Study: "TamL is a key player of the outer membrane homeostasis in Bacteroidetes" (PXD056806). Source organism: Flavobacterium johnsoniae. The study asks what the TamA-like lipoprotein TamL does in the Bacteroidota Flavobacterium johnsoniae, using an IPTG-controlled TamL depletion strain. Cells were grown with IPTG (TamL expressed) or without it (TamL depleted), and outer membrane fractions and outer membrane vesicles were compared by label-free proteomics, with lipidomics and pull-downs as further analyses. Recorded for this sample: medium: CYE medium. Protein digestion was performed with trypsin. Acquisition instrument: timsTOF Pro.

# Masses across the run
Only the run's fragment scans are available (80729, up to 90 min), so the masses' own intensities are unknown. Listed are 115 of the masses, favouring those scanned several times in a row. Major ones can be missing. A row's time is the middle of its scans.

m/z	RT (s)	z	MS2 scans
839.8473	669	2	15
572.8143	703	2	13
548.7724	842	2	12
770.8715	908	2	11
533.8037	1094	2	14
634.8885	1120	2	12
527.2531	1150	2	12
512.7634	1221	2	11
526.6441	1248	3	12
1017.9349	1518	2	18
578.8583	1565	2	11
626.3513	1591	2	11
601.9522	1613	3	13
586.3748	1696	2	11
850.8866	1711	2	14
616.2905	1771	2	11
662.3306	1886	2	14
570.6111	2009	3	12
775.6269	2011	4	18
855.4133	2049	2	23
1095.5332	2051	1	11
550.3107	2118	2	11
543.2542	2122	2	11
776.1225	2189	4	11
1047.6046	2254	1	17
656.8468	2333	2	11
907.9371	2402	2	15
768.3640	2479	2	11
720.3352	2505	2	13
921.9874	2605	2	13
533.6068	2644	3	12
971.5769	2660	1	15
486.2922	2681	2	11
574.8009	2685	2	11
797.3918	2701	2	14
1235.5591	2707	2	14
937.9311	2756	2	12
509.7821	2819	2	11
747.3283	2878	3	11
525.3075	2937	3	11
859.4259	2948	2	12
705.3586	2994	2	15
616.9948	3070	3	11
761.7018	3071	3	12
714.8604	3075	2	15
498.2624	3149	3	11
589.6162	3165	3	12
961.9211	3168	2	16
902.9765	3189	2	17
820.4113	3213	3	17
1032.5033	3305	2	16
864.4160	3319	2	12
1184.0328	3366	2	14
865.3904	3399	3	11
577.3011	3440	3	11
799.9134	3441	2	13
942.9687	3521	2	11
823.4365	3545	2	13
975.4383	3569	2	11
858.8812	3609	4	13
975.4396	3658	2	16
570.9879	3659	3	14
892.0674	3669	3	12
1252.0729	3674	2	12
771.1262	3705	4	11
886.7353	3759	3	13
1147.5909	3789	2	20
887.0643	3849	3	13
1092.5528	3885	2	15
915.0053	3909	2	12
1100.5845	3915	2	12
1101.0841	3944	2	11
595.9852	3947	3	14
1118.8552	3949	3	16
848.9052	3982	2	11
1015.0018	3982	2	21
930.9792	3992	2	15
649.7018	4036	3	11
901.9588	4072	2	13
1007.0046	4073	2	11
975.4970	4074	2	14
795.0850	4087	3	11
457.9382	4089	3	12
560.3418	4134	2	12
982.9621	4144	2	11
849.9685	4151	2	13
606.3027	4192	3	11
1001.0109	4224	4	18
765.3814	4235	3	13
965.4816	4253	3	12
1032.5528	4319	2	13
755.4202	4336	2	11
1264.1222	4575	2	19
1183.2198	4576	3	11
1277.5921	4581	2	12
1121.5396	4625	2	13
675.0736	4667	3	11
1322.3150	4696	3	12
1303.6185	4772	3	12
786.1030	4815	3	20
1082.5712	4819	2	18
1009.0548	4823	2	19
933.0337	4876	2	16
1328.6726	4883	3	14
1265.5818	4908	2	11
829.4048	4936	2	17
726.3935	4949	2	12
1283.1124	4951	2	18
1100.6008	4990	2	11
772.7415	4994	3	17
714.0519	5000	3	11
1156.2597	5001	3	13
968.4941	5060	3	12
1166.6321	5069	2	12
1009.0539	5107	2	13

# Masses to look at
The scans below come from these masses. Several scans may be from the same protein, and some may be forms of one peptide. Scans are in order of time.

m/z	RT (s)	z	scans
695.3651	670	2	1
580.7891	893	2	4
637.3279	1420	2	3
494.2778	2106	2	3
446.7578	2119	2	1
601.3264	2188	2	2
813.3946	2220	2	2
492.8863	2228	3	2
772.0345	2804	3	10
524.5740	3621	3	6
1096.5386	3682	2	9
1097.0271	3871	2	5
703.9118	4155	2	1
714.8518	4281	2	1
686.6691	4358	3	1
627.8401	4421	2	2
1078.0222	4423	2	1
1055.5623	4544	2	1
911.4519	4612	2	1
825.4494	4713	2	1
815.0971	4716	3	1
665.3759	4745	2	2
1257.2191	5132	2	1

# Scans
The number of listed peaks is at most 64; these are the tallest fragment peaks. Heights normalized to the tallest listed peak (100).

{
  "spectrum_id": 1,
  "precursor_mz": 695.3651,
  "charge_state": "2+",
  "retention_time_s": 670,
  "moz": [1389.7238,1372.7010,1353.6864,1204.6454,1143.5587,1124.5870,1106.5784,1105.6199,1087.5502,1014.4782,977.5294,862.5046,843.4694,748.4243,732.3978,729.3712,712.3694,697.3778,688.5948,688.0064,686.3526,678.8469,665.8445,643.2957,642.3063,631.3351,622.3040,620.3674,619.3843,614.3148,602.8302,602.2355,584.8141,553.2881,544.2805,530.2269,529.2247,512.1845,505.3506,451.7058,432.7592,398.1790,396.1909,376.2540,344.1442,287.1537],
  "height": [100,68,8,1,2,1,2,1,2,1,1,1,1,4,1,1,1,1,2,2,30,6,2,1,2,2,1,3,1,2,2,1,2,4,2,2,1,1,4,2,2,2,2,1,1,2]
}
Assigned peaks: 376.2540 (y3), 619.3843 (y5), 748.4243 (y6), 553.2881 (y9++), 1204.6454 (y10), 602.8302 (y10++), 631.3351 (y11++), 529.2247 (b5), 642.3063 (b6), 1014.4782 (b9), 622.3040 (b11++), 1087.5502 (y9-H2O), 544.2805 (y9-H2O++), 396.1909 (b4-H2O), 614.3148 (a6), 686.3526 (precursor-H2O++), 1389.7238 (precursor)
Top hit: QGVEDLEDKKTK
Reliability: 99%

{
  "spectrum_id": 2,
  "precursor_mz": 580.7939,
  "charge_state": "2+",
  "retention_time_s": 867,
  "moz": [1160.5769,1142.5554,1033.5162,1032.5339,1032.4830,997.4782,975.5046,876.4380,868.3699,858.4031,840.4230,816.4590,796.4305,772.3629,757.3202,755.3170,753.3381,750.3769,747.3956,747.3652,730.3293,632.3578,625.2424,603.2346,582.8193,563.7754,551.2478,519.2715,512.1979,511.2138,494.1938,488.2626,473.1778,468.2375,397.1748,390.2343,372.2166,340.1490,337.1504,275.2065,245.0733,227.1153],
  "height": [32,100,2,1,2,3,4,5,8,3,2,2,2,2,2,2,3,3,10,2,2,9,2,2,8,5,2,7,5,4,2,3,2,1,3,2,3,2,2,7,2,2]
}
Relative to scan 1, this peptide measures about 229.14 Da lighter. Moved by the same mass, divided by the ion's charge: scan 1's y5 to 390.2343 (y3 here), y6 to 519.2715 (y4 here), y10 to 975.5046 (y8 here), y10++ to 488.2626 (y8++ here).
Assigned peaks: 275.2065 (y2), 390.2343 (y3), 519.2715 (y4), 632.3578 (y5), 747.3956 (y6), 876.4380 (y7), 975.5046 (y8), 488.2626 (y8++), 1032.5339 (y9), 397.1748 (b4-NH3), 511.2138 (b5-H2O), 512.1979 (b5-NH3), 753.3381 (b7-H2O), 868.3699 (b8-H2O)
Top hit: QGVEDLEDKK
Reliability: 99%

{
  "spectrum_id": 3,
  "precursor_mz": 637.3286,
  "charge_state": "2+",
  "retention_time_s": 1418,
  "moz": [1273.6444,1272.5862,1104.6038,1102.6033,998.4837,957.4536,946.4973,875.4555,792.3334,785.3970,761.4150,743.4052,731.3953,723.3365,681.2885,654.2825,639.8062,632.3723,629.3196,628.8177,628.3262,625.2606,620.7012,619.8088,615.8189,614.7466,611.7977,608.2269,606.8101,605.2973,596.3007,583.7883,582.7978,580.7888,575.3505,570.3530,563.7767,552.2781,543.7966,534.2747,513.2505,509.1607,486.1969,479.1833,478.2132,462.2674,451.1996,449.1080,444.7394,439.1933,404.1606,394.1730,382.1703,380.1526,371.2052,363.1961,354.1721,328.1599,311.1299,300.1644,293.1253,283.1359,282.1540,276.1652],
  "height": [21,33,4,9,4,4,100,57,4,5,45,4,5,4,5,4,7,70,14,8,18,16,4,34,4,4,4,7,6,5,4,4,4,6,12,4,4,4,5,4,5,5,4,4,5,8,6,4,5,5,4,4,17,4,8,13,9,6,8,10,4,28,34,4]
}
Assigned peaks: 276.1652 (y2), 363.1961 (y3), 462.2674 (y4), 575.3505 (y5), 632.3723 (y6), 761.4150 (y7), 875.4555 (y8), 946.4973 (y9), 1102.6033 (y11), 328.1599 (b4), 513.2505 (b6), 998.4837 (b11), 743.4052 (y7-H2O), 311.1299 (b4-NH3), 382.1703 (b5-NH3), 625.2606 (b7-NH3), 681.2885 (b8-H2O), 300.1644 (a4), 628.3262 (precursor-H2O++), 628.8177 (precursor-NH3++), 1273.6444 (precursor)
Top hit: GNGVANEGIVSTR
Reliability: 99%

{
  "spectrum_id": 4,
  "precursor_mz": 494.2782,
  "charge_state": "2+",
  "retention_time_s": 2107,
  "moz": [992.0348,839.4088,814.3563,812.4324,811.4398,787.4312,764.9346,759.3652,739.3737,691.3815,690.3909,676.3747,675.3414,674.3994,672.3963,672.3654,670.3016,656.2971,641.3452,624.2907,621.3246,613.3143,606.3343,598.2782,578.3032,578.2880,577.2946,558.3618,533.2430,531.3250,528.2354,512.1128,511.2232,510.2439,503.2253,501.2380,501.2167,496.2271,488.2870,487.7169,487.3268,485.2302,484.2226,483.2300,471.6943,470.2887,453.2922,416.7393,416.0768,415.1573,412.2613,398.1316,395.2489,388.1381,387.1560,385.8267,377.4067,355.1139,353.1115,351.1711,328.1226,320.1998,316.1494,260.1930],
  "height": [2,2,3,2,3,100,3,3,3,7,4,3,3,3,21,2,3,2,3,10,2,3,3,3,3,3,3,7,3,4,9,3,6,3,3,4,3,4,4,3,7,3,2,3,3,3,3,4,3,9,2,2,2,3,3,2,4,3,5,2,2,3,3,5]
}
Assigned peaks: 260.1930 (y2), 487.3268 (y4), 558.3618 (y5), 672.3963 (y6), 787.4312 (y7), 316.1494 (b3), 501.2380 (b5), 470.2887 (y4-NH3), 415.1573 (internal DNAN)
Top hit: SIDNANLLK
Reliability: 50%
Also possible: SIDNANILK 50%
These differ only by I and L, which have the same mass.

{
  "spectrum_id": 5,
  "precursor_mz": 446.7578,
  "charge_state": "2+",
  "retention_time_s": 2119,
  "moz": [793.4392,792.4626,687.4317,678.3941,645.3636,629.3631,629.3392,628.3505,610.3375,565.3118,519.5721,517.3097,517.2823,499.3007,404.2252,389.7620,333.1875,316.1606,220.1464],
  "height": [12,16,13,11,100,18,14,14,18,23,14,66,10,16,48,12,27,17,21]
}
Assigned peaks: 333.1875 (y3), 404.2252 (y4), 517.3097 (y5), 645.3636 (y6), 316.1606 (y3-NH3), 499.3007 (y5-H2O), 628.3505 (y6-NH3)
Top hit: VFQLAGTR isolated at M+1
Reliability: 90%

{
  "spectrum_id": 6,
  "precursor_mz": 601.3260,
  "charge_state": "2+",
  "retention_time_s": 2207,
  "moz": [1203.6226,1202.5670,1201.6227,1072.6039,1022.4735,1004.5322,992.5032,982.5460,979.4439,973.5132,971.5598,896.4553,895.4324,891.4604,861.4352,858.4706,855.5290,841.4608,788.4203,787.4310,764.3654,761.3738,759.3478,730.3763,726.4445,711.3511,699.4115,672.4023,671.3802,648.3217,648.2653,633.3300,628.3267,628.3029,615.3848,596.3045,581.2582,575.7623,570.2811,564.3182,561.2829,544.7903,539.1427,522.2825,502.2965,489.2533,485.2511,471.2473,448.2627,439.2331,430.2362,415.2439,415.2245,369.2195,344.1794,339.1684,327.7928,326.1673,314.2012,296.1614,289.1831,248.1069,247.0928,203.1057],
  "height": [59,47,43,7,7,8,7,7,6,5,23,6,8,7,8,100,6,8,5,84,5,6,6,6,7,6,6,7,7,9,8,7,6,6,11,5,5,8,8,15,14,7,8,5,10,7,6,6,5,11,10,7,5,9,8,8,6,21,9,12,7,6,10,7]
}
Assigned peaks: 289.1831 (y3), 502.2965 (y5), 615.3848 (y6), 672.4023 (y7), 787.4310 (y8), 858.4706 (y9), 971.5598 (y10), 1072.6039 (y11), 344.1794 (b3), 415.2245 (b4), 326.1673 (b3-H2O), 203.1057 (a2)
Top hit: ETIAN(deam)GLNVAAK
Reliability: 99%

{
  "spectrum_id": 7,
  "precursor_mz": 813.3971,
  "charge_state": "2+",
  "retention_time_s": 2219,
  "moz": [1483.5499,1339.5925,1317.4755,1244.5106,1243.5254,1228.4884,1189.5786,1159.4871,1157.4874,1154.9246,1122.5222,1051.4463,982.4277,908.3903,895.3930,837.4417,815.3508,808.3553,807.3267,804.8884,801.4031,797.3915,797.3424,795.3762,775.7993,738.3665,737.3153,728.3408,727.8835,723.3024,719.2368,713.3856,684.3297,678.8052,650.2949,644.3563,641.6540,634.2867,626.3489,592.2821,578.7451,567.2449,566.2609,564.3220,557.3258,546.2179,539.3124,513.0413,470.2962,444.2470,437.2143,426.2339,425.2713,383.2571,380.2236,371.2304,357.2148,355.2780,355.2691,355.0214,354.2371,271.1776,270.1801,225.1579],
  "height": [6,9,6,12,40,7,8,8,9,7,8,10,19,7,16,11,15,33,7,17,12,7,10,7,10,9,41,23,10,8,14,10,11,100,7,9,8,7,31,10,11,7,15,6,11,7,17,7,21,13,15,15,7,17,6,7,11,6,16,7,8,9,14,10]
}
Assigned peaks: 437.2143 (y3), 566.2609 (y4), 737.3153 (y6), 808.3553 (y7), 895.3930 (y8), 982.4277 (y9), 578.7451 (y11++), 1243.5254 (y12), 678.8052 (y13++), 728.3408 (y14++), 270.1801 (b3), 470.2962 (b5), 557.3258 (b6), 644.3563 (b7), 1189.5786 (b13), 1051.4463 (y10-H2O), 1339.5925 (y13-NH3), 539.3124 (b6-H2O), 626.3489 (b7-H2O), 713.3856 (b8-H2O), 804.8884 (precursor-NH3++), 371.2304 (internal AVIS)
Top hit: VAVISSSSSAGNEDFR
Reliability: 99%

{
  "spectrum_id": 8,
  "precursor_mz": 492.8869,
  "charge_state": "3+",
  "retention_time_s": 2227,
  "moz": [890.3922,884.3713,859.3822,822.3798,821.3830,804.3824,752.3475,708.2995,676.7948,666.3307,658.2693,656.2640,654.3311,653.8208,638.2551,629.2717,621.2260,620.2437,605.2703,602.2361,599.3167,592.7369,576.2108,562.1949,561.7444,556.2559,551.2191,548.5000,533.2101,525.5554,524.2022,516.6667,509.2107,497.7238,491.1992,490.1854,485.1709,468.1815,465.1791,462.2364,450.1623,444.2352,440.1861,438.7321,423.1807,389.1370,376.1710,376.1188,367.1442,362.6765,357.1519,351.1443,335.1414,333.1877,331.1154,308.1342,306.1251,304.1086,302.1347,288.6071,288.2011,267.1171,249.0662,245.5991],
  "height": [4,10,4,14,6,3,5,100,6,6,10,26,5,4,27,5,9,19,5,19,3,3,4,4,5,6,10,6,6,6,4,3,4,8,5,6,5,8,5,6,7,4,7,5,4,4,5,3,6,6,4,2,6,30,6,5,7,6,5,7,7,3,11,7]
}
Assigned peaks: 333.1877 (y2), 462.2364 (y3), 708.2995 (y5), 821.3830 (y6), 468.1815 (b4), 656.2640 (b6), 884.3713 (b8), 551.2191 (b5-H2O), 638.2551 (b6-H2O), 376.1710 (b7-H2O++), 440.1861 (a4), 376.1188 (internal DME), 562.1949 (internal DMEW)
Top hit: ESHNTSIDMEWK
Reliability: 99%

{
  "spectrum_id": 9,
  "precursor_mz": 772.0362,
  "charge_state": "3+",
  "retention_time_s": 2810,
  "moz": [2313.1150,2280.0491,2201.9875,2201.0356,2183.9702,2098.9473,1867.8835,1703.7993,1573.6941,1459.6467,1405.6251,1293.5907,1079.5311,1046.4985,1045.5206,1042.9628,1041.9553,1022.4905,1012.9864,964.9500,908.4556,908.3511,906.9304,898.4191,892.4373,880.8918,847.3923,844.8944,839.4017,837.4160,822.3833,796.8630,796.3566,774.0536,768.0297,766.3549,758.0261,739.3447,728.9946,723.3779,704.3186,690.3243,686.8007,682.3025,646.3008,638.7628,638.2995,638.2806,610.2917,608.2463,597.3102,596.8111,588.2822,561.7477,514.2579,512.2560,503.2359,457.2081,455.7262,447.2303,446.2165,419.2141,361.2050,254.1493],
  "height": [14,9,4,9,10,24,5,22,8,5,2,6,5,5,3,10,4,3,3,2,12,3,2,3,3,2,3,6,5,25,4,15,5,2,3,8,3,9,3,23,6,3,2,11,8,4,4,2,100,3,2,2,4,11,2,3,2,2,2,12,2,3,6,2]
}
Assigned peaks: none made
Top hit: no confident match
Several fragments fit a peptide of similar m/z: LTGSYYHNANLGNANIYSANR [z=3] - 447.2303 (y4), 610.2917 (y5), 723.3779 (y6), 822.3833 (b7), 837.4160 (y7), 908.4556 (y8)

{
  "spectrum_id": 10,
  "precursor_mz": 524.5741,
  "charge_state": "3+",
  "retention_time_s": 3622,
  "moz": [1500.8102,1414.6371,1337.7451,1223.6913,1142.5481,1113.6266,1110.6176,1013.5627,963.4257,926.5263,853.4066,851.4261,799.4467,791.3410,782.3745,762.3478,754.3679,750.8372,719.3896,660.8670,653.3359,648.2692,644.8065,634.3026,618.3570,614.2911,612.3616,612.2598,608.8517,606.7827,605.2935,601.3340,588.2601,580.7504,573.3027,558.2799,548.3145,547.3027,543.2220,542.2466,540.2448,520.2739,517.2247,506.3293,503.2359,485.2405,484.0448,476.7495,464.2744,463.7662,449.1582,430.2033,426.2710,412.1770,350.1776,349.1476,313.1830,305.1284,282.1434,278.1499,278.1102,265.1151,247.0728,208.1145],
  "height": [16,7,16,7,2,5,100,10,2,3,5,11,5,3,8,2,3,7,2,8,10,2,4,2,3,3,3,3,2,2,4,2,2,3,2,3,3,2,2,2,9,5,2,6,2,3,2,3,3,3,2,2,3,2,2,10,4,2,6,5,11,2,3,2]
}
Assigned peaks: 278.1499 (y2), 540.2448 (y4), 653.3359 (y5), 782.3745 (y6), 853.4066 (y7), 614.2911 (y10++), 750.8372 (y13++), 588.2601 (b6), 605.2935 (y10-H2O++)
Top hit: ASEGKDMAELFDMK
Reliability: 90%
Apparently also in the isolation window: AYNLPSKEYFVLK [z=3] - 349.1476 (b3), 506.3293 (y4), 926.5263 (y7), 1013.5627 (y8), 1110.6176 (y9), 1223.6913 (y10), 1337.7451 (y11), 1500.8102 (y12)

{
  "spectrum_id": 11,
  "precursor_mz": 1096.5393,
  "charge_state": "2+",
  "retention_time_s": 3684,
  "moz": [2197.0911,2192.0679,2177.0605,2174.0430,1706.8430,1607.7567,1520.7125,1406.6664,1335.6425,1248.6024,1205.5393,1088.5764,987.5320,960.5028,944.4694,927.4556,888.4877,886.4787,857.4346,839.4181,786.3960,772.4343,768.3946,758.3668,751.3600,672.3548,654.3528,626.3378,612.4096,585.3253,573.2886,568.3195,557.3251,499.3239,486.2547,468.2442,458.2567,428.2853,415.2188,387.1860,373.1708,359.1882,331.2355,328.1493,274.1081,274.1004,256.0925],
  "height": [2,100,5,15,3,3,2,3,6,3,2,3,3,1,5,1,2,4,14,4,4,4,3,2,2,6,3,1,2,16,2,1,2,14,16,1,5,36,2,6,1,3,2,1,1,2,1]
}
Assigned peaks: 331.2355 (y3), 428.2853 (y4), 499.3239 (y5), 612.4096 (y6), 772.4343 (y7), 886.4787 (y8), 987.5320 (y9), 1088.5764 (y10), 1248.6024 (y11), 1335.6425 (y12), 1406.6664 (y13), 1520.7125 (y14), 1607.7567 (y15), 1706.8430 (y16), 274.1004 (b3), 387.1860 (b4), 486.2547 (b5), 585.3253 (b6), 672.3548 (b7), 786.3960 (b8), 857.4346 (b9), 944.4694 (b10), 1205.5393 (b12), 256.0925 (b3-H2O), 468.2442 (b5-H2O), 654.3528 (b7-H2O), 768.3946 (b8-H2O), 839.4181 (b9-H2O), 927.4556 (b10-NH3), 458.2567 (a5), 557.3251 (a6), 2192.0679 (precursor), 415.2188 (internal SDLV)
Top hit: ASDLVVSNASC(cam)TTNC(cam)LAPLAK
Reliability: 99%

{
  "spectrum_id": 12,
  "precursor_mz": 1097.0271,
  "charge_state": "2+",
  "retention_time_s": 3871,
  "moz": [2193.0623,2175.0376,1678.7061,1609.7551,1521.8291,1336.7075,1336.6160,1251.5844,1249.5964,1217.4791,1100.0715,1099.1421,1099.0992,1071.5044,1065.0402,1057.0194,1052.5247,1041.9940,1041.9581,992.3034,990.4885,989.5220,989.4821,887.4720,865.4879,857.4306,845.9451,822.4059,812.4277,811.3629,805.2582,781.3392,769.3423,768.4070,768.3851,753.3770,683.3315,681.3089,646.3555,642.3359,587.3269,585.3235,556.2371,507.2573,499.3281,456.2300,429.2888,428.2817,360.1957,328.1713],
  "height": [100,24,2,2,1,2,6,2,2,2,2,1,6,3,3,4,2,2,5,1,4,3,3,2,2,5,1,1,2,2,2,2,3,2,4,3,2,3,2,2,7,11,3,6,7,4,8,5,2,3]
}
Compared with scan 11, this peptide measures about 0.98 Da heavier. Shared peaks include scan 11's b6, b9, y4 and y5. Shifted by that mass: scan 11's y8 to 887.4720, y11 to 1249.5964, y12 to 1336.6160.
Assigned peaks: 428.2817 (y4), 499.3281 (y5), 887.4720 (y8), 1249.5964 (y11), 1336.6160 (y12), 585.3235 (b6), 857.4306 (b9), 1052.5247 (y20-H2O++), 768.3851 (b8-H2O), 2193.0623 (precursor)
Top hit: ASDLVVSNASC(cam)TTN(deam)C(cam)LAPLAK
Reliability: 85%

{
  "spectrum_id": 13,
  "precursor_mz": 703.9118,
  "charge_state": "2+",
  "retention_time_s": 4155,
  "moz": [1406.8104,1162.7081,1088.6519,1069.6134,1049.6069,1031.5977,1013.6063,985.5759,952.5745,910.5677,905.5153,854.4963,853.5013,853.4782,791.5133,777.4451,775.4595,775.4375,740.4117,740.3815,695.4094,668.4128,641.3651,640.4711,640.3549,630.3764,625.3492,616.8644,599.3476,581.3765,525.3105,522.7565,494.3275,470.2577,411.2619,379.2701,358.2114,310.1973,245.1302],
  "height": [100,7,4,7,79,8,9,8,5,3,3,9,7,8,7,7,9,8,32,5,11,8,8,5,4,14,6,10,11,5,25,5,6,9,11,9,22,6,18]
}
Assigned peaks: 740.4117 (y7), 853.4782 (y8), 952.5745 (y9), 1049.6069 (y10), 525.3105 (y10++), 1162.7081 (y11), 630.3764 (y12++), 245.1302 (b2), 358.2114 (b3), 1031.5977 (y10-H2O), 695.4094 (precursor-NH3++), 411.2619 (internal PVIT)
Top hit: FPIPVITGIGHQK
Reliability: 99%

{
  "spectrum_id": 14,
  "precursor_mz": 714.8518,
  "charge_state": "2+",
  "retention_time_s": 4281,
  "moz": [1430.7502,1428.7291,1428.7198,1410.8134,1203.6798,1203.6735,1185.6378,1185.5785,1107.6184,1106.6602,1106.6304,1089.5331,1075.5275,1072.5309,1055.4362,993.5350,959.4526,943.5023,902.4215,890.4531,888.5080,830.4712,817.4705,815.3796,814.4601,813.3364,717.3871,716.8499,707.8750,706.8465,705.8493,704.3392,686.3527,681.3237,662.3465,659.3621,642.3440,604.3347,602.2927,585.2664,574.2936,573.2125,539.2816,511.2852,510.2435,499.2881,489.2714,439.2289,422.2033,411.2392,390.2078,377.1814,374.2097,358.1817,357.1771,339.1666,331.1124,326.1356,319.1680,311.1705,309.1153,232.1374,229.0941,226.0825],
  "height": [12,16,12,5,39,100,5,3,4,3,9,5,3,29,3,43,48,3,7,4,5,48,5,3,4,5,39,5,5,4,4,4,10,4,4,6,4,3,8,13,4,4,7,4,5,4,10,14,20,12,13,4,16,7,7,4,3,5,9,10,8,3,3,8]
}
Assigned peaks: 539.2816 (y5), 686.3527 (y6), 815.3796 (y7), 902.4215 (y8), 959.4526 (y9), 1072.5309 (y10), 1185.6378 (y11), 357.1771 (b3), 226.0825 (b2-H2O), 339.1666 (b3-H2O), 705.8493 (precursor-H2O++)
Top hit: ENILGSEFSFGTK
Reliability: 99%

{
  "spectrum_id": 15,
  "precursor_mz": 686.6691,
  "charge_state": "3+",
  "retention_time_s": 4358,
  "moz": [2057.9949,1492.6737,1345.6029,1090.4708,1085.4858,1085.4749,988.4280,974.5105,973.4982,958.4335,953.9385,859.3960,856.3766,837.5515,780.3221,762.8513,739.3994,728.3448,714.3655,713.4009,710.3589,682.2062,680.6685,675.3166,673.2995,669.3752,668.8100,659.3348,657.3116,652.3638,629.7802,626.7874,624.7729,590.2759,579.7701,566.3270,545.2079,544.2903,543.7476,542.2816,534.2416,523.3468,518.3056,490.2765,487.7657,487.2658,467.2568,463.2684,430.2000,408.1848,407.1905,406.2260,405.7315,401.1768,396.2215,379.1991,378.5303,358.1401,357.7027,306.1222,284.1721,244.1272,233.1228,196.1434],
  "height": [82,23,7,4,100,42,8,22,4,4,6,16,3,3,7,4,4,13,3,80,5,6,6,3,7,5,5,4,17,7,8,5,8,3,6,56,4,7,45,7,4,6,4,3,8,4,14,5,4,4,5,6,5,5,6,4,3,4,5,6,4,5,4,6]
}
Assigned peaks: 542.2816 (y4), 657.3116 (y5), 728.3448 (y6), 859.3960 (y7), 430.2000 (y7++), 988.4280 (y8), 1085.4858 (y9), 624.7729 (y10++), 1345.6029 (y11), 673.2995 (y11++), 1492.6737 (y12), 396.2215 (b4), 467.2568 (b5), 566.3270 (b6), 713.4009 (b7), 973.4982 (b9), 534.2416 (y9-H2O++), 379.1991 (b4-NH3), 680.6685 (precursor-H2O+++), 2057.9949 (precursor), 358.1401 (internal PEM)
Top hit: QLT(-h2o)AAVFPYPEMADHMVR
Reliability: 85%

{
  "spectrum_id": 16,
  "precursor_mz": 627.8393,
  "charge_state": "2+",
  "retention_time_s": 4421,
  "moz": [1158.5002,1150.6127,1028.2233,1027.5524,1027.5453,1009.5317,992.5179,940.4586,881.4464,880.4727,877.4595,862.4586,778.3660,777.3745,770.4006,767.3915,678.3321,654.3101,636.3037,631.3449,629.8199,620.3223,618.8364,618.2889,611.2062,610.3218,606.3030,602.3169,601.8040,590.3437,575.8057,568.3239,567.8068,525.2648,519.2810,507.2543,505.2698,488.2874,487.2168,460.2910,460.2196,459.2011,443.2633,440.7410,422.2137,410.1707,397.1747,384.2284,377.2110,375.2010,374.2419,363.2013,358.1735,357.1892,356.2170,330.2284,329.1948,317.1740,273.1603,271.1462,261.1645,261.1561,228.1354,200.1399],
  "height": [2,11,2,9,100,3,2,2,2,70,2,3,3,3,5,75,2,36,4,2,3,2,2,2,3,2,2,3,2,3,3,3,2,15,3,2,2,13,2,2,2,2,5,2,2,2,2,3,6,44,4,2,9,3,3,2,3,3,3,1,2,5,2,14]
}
Assigned peaks: 261.1561 (y3), 525.2648 (y5), 654.3101 (y6), 767.3915 (y7), 880.4727 (y8), 440.7410 (y8++), 1027.5453 (y9), 228.1354 (b2), 375.2010 (b3), 488.2874 (b4), 507.2543 (y5-H2O), 636.3037 (y6-H2O), 862.4586 (y8-H2O), 1009.5317 (y9-H2O), 505.2698 (y9-H2O++), 357.1892 (b3-H2O), 358.1735 (b3-NH3), 200.1399 (a2), 460.2910 (a4), 618.8364 (precursor-H2O++), 356.2170 (internal LLE), 374.2419 (internal LFL), 519.2810 (internal LLEY)
Top hit: NLFLLEYTGGK
Reliability: 99%

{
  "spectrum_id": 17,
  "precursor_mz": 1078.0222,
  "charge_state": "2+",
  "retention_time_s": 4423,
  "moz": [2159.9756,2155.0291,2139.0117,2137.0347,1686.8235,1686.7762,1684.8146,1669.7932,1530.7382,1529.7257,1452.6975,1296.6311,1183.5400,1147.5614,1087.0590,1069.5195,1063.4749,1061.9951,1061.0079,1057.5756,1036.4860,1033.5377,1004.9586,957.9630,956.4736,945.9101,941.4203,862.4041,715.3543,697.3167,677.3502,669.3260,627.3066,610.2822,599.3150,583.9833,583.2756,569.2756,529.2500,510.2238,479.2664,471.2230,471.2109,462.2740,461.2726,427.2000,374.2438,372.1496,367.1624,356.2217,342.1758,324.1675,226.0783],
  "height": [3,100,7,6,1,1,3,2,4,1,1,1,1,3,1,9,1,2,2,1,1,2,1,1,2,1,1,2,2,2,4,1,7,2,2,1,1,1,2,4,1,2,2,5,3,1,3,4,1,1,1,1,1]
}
Assigned peaks: 374.2438 (y3), 461.2726 (y4), 677.3502 (y6), 1147.5614 (y11), 1684.8146 (y16), 956.4736 (y19++), 372.1496 (b4), 471.2230 (b5), 627.3066 (b7), 226.0783 (b2-H2O), 510.2238 (b6-H2O), 610.2822 (b7-NH3), 697.3167 (b8-NH3), 599.3150 (a7), 1069.5195 (precursor-NH3++), 2155.0291 (precursor), 342.1758 (internal NGAV)
Top hit: ENGAVGVSFFDGNALSESNLK
Reliability: 90%

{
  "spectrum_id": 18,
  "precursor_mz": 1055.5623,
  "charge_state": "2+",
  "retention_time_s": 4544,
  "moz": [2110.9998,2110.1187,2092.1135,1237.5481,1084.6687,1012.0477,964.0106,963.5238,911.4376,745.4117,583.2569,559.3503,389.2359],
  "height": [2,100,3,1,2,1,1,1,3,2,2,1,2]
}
Assigned peaks: 389.2359 (y3), 559.3503 (y5), 745.4117 (y7), 1084.6687 (y10), 963.5238 (y17++), 1012.0477 (y18++), 583.2569 (b5), 911.4376 (b8), 2110.1187 (precursor)
Top hit: SPFHNQTVDLLIADGLIEK
Reliability: 90%

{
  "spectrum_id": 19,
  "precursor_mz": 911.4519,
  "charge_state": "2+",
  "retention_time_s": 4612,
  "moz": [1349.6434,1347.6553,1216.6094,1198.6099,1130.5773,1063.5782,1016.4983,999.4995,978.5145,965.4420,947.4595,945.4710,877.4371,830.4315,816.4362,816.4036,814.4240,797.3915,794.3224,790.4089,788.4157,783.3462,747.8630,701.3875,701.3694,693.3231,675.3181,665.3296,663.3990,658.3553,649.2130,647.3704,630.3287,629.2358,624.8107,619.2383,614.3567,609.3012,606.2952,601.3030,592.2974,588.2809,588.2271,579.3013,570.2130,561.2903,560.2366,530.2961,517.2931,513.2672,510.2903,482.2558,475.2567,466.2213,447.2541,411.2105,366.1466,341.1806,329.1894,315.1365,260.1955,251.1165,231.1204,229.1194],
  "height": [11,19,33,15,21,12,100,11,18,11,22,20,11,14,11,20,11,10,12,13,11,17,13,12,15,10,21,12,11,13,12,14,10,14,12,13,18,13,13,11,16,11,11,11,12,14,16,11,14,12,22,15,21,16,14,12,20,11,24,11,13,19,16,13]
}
Assigned peaks: 260.1955 (y2), 517.2931 (y4), 614.3567 (y5), 701.3875 (y6), 816.4036 (y7), 945.4710 (y8), 1016.4983 (y9), 1216.6094 (y11), 1347.6553 (y12), 747.8630 (y13++), 797.3915 (y14++), 229.1194 (b2), 475.2567 (b4), 606.2952 (b5), 693.3231 (b6), 877.4371 (b8), 1198.6099 (y11-H2O), 665.3296 (y12-H2O++), 588.2809 (b5-H2O), 675.3181 (b6-H2O), 788.4157 (b7-H2O), 366.1466 (internal FMS)
Top hit: DIVFMSLAEDSPEQLK
Reliability: 99%

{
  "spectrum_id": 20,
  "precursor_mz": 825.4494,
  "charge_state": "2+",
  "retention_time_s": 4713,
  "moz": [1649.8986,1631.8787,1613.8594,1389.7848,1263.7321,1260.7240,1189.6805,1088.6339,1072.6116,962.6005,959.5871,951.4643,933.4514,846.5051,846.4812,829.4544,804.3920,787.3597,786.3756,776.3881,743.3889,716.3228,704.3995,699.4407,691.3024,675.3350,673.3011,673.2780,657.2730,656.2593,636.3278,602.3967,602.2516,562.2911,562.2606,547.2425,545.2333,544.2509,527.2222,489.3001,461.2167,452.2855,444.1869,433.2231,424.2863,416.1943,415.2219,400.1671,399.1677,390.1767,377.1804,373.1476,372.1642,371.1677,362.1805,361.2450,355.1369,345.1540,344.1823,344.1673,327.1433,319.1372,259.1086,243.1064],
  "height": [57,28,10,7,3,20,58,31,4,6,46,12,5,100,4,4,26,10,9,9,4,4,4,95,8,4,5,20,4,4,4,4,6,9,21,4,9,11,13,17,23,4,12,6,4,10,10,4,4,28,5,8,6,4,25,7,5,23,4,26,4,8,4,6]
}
Assigned peaks: 361.2450 (y3), 489.3001 (y5), 602.3967 (y6), 699.4407 (y7), 846.5051 (y8), 959.5871 (y9), 1088.6339 (y10), 1189.6805 (y11), 1260.7240 (y12), 704.3995 (y13++), 243.1064 (b3), 390.1767 (b4), 461.2167 (b5), 562.2606 (b6), 691.3024 (b7), 804.3920 (b8), 951.4643 (b9), 1389.7848 (y13-H2O), 372.1642 (b4-H2O), 373.1476 (b4-NH3), 444.1869 (b5-NH3), 544.2509 (b6-H2O), 545.2333 (b6-NH3), 673.3011 (b7-H2O), 786.3756 (b8-H2O), 787.3597 (b8-NH3), 933.4514 (b9-H2O), 362.1805 (a4), 776.3881 (a8), 1649.8986 (precursor), 319.1372 (internal NGF), 344.1823 (internal TEI), 377.1804 (internal GFAT), 452.2855 (internal PIGAL)
Top hit: ANGFATEIFPIGALTK
Reliability: 99%

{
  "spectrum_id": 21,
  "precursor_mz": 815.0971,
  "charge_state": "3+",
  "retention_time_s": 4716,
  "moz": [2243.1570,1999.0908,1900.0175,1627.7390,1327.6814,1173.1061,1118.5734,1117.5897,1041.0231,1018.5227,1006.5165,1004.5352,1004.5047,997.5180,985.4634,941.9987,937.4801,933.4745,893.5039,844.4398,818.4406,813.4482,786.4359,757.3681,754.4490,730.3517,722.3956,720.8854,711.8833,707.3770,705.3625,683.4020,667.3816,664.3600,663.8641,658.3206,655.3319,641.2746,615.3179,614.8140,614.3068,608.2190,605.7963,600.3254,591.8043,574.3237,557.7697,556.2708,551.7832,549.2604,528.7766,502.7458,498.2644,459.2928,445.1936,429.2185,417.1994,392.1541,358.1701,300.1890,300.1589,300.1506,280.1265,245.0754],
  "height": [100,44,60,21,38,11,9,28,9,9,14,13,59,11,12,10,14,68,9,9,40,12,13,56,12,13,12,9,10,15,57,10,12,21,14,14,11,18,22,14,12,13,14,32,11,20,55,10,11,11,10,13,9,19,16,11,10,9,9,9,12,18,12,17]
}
Assigned peaks: 459.2928 (y4), 574.3237 (y5), 705.3625 (y6), 818.4406 (y7), 933.4745 (y8), 1004.5047 (y9), 1117.5897 (y10), 786.4359 (y14++), 893.5039 (y16++), 1900.0175 (y17), 1999.0908 (y18), 2243.1570 (y20), 445.1936 (b4), 757.3681 (b7), 557.7697 (b10++), 614.3068 (b11++), 600.3254 (y11-NH3++), 941.9987 (y17-NH3++), 641.2746 (b6-NH3), 549.2604 (b10-NH3++), 605.7963 (b11-NH3++), 655.3319 (b12-NH3++), 711.8833 (b13-NH3++), 1041.0231 (b19-NH3++), 417.1994 (a4), 245.0754 (internal DE), 358.1701 (internal DNK), 614.8140 (b11++ M+1), 615.3179 (b11++ M+2)
Top hit: VTDEVNVDNKLVLADLMDLAQK
Reliability: 99%

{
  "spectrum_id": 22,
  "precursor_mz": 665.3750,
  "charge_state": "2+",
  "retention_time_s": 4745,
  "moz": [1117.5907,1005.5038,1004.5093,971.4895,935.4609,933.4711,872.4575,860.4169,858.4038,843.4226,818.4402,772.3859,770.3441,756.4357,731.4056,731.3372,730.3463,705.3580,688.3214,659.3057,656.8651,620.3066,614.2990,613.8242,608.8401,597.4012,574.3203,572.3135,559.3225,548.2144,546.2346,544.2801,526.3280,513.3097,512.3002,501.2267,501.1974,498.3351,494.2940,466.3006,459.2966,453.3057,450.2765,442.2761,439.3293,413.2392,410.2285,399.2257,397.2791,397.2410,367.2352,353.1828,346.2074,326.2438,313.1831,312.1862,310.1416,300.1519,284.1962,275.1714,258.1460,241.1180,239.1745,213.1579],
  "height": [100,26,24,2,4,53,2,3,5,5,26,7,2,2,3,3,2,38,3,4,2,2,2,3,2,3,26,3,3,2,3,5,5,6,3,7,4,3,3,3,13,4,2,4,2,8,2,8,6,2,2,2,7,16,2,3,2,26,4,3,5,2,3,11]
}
Relative to scan 21, this peptide measures about 1113.53 Da lighter. Recurring here: that scan's y4, y5, y6, y7, y8, y9 and y10.
Assigned peaks: 275.1714 (y2), 346.2074 (y3), 459.2966 (y4), 574.3203 (y5), 705.3580 (y6), 353.1828 (y6++), 818.4402 (y7), 933.4711 (y8), 1004.5093 (y9), 1117.5907 (y10), 608.8401 (y11++), 213.1579 (b2), 326.2438 (b3), 397.2791 (b4), 512.3002 (b5), 756.4357 (b7), 258.1460 (y2-NH3), 494.2940 (b5-H2O), 656.8651 (precursor-NH3++), 284.1962 (internal VLA), 399.2257 (internal VLAD), 413.2392 (internal LADL), 1005.5038 (y9 M+1)
Top hit: LVLADLMDLAQK
Reliability: 99%

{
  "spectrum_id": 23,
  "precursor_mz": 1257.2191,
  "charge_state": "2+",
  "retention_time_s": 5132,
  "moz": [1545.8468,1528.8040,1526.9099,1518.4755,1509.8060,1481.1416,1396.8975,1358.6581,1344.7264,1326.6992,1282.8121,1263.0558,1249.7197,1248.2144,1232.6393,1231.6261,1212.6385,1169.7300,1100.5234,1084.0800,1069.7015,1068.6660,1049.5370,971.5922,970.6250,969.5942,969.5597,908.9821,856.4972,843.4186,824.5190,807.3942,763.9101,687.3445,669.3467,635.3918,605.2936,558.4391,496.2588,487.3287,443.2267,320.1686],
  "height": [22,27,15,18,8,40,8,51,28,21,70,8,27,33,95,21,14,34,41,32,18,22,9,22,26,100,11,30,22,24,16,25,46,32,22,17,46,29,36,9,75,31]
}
Assigned peaks: 856.4972 (y8), 969.5942 (y9), 1068.6660 (y10), 1169.7300 (y11), 1282.8121 (y12), 443.2267 (b5), 843.4186 (b9), 1231.6261 (b13), 1344.7264 (b14), 1100.5234 (b12-H2O), 1326.6992 (b14-H2O), 1248.2144 (precursor-H2O++)
Top hit: NGTIGLESAFGALLTVLPVETIVAK
Reliability: 90%

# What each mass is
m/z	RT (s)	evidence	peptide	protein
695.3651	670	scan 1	QGVEDLEDKKTK	Hypothetical lipoprotein (A5FIA1)
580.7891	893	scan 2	QGVEDLEDKK	Hypothetical lipoprotein (A5FIA1)
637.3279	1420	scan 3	GNGVANEGIVSTR	Amidohydrolase (A5FH47)
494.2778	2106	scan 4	SIDNANLLK (I or L uncertain)	Amidohydrolase (A5FH47)
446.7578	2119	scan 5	VFQLAGTR isolated at M+1	Outer membrane efflux protein (A5FBD6)
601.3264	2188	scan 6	ETIAN(deam)GLNVAAK	Amidohydrolase (A5FH47)
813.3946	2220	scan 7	VAVISSSSSAGNEDFR	Exodeoxyribonuclease 7 large subunit (A5FDD2)
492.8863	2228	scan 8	ESHNTSIDMEWK	Hypothetical lipoprotein (A5FIA1)
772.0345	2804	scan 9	unknown	-
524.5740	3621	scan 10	ASEGKDMAELFDMK	Amidohydrolase (A5FH47)
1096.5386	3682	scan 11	ASDLVVSNASC(cam)TTNC(cam)LAPLAK	Glyceraldehyde-3-phosphate dehydrogenase (A0A1M6XR97)
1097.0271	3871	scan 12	ASDLVVSNASC(cam)TTN(deam)C(cam)LAPLAK	Glyceraldehyde-3-phosphate dehydrogenase (A0A1M6XR97)
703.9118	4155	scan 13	FPIPVITGIGHQK	Exodeoxyribonuclease 7 large subunit (A5FDD2)
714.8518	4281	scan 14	ENILGSEFSFGTK	YokE-like PH domain-containing protein (A0A1J7CMK0)
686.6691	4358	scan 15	QLT(-h2o)AAVFPYPEMADHMVR	Hypothetical lipoprotein (A5FIA1)
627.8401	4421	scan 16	NLFLLEYTGGK	Amidohydrolase (A5FH47)
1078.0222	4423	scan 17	ENGAVGVSFFDGNALSESNLK	Hypothetical lipoprotein (A5FIA1)
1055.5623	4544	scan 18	SPFHNQTVDLLIADGLIEK	Amidohydrolase (A5FH47)
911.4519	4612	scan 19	DIVFMSLAEDSPEQLK	Redoxin domain protein (A5FB72)
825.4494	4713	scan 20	ANGFATEIFPIGALTK	Amidohydrolase (A5FH47)
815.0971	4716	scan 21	VTDEVNVDNKLVLADLMDLAQK	Outer membrane protein TolC (A0A1M5SL23)
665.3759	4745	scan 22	LVLADLMDLAQK	Outer membrane protein TolC (A0A1M5SL23)
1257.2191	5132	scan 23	NGTIGLESAFGALLTVLPVETIVAK	Amidohydrolase (A5FH47)

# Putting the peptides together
- Scans 1, 2, 8, 15 and 17: 5 peptides of Hypothetical lipoprotein (Fjoh_2036, A5FIA1). These scans cover residues 209-220, 244-261, 294-305 and 330-350 of its 360 residues.
- Scans 3, 4, 6, 10, 16, 18, 20 and 23: 8 peptides of Amidohydrolase (Fjoh_2449, A5FH47). These scans cover residues 15-33, 73-84, 113-142, 155-163, 187-199, 217-227 and 323-347 of its 416 residues.
- Scans 7 and 13: 2 peptides of Exodeoxyribonuclease 7 large subunit (Fjoh_3775, A5FDD2). These scans cover residues 165-180 and 254-266 of its 478 residues.
- Scans 21 and 22: 2 peptides of Outer membrane protein TolC (SAMN05444388_11041, A0A1M5SL23). These scans cover residues 232-253 of its 436 residues.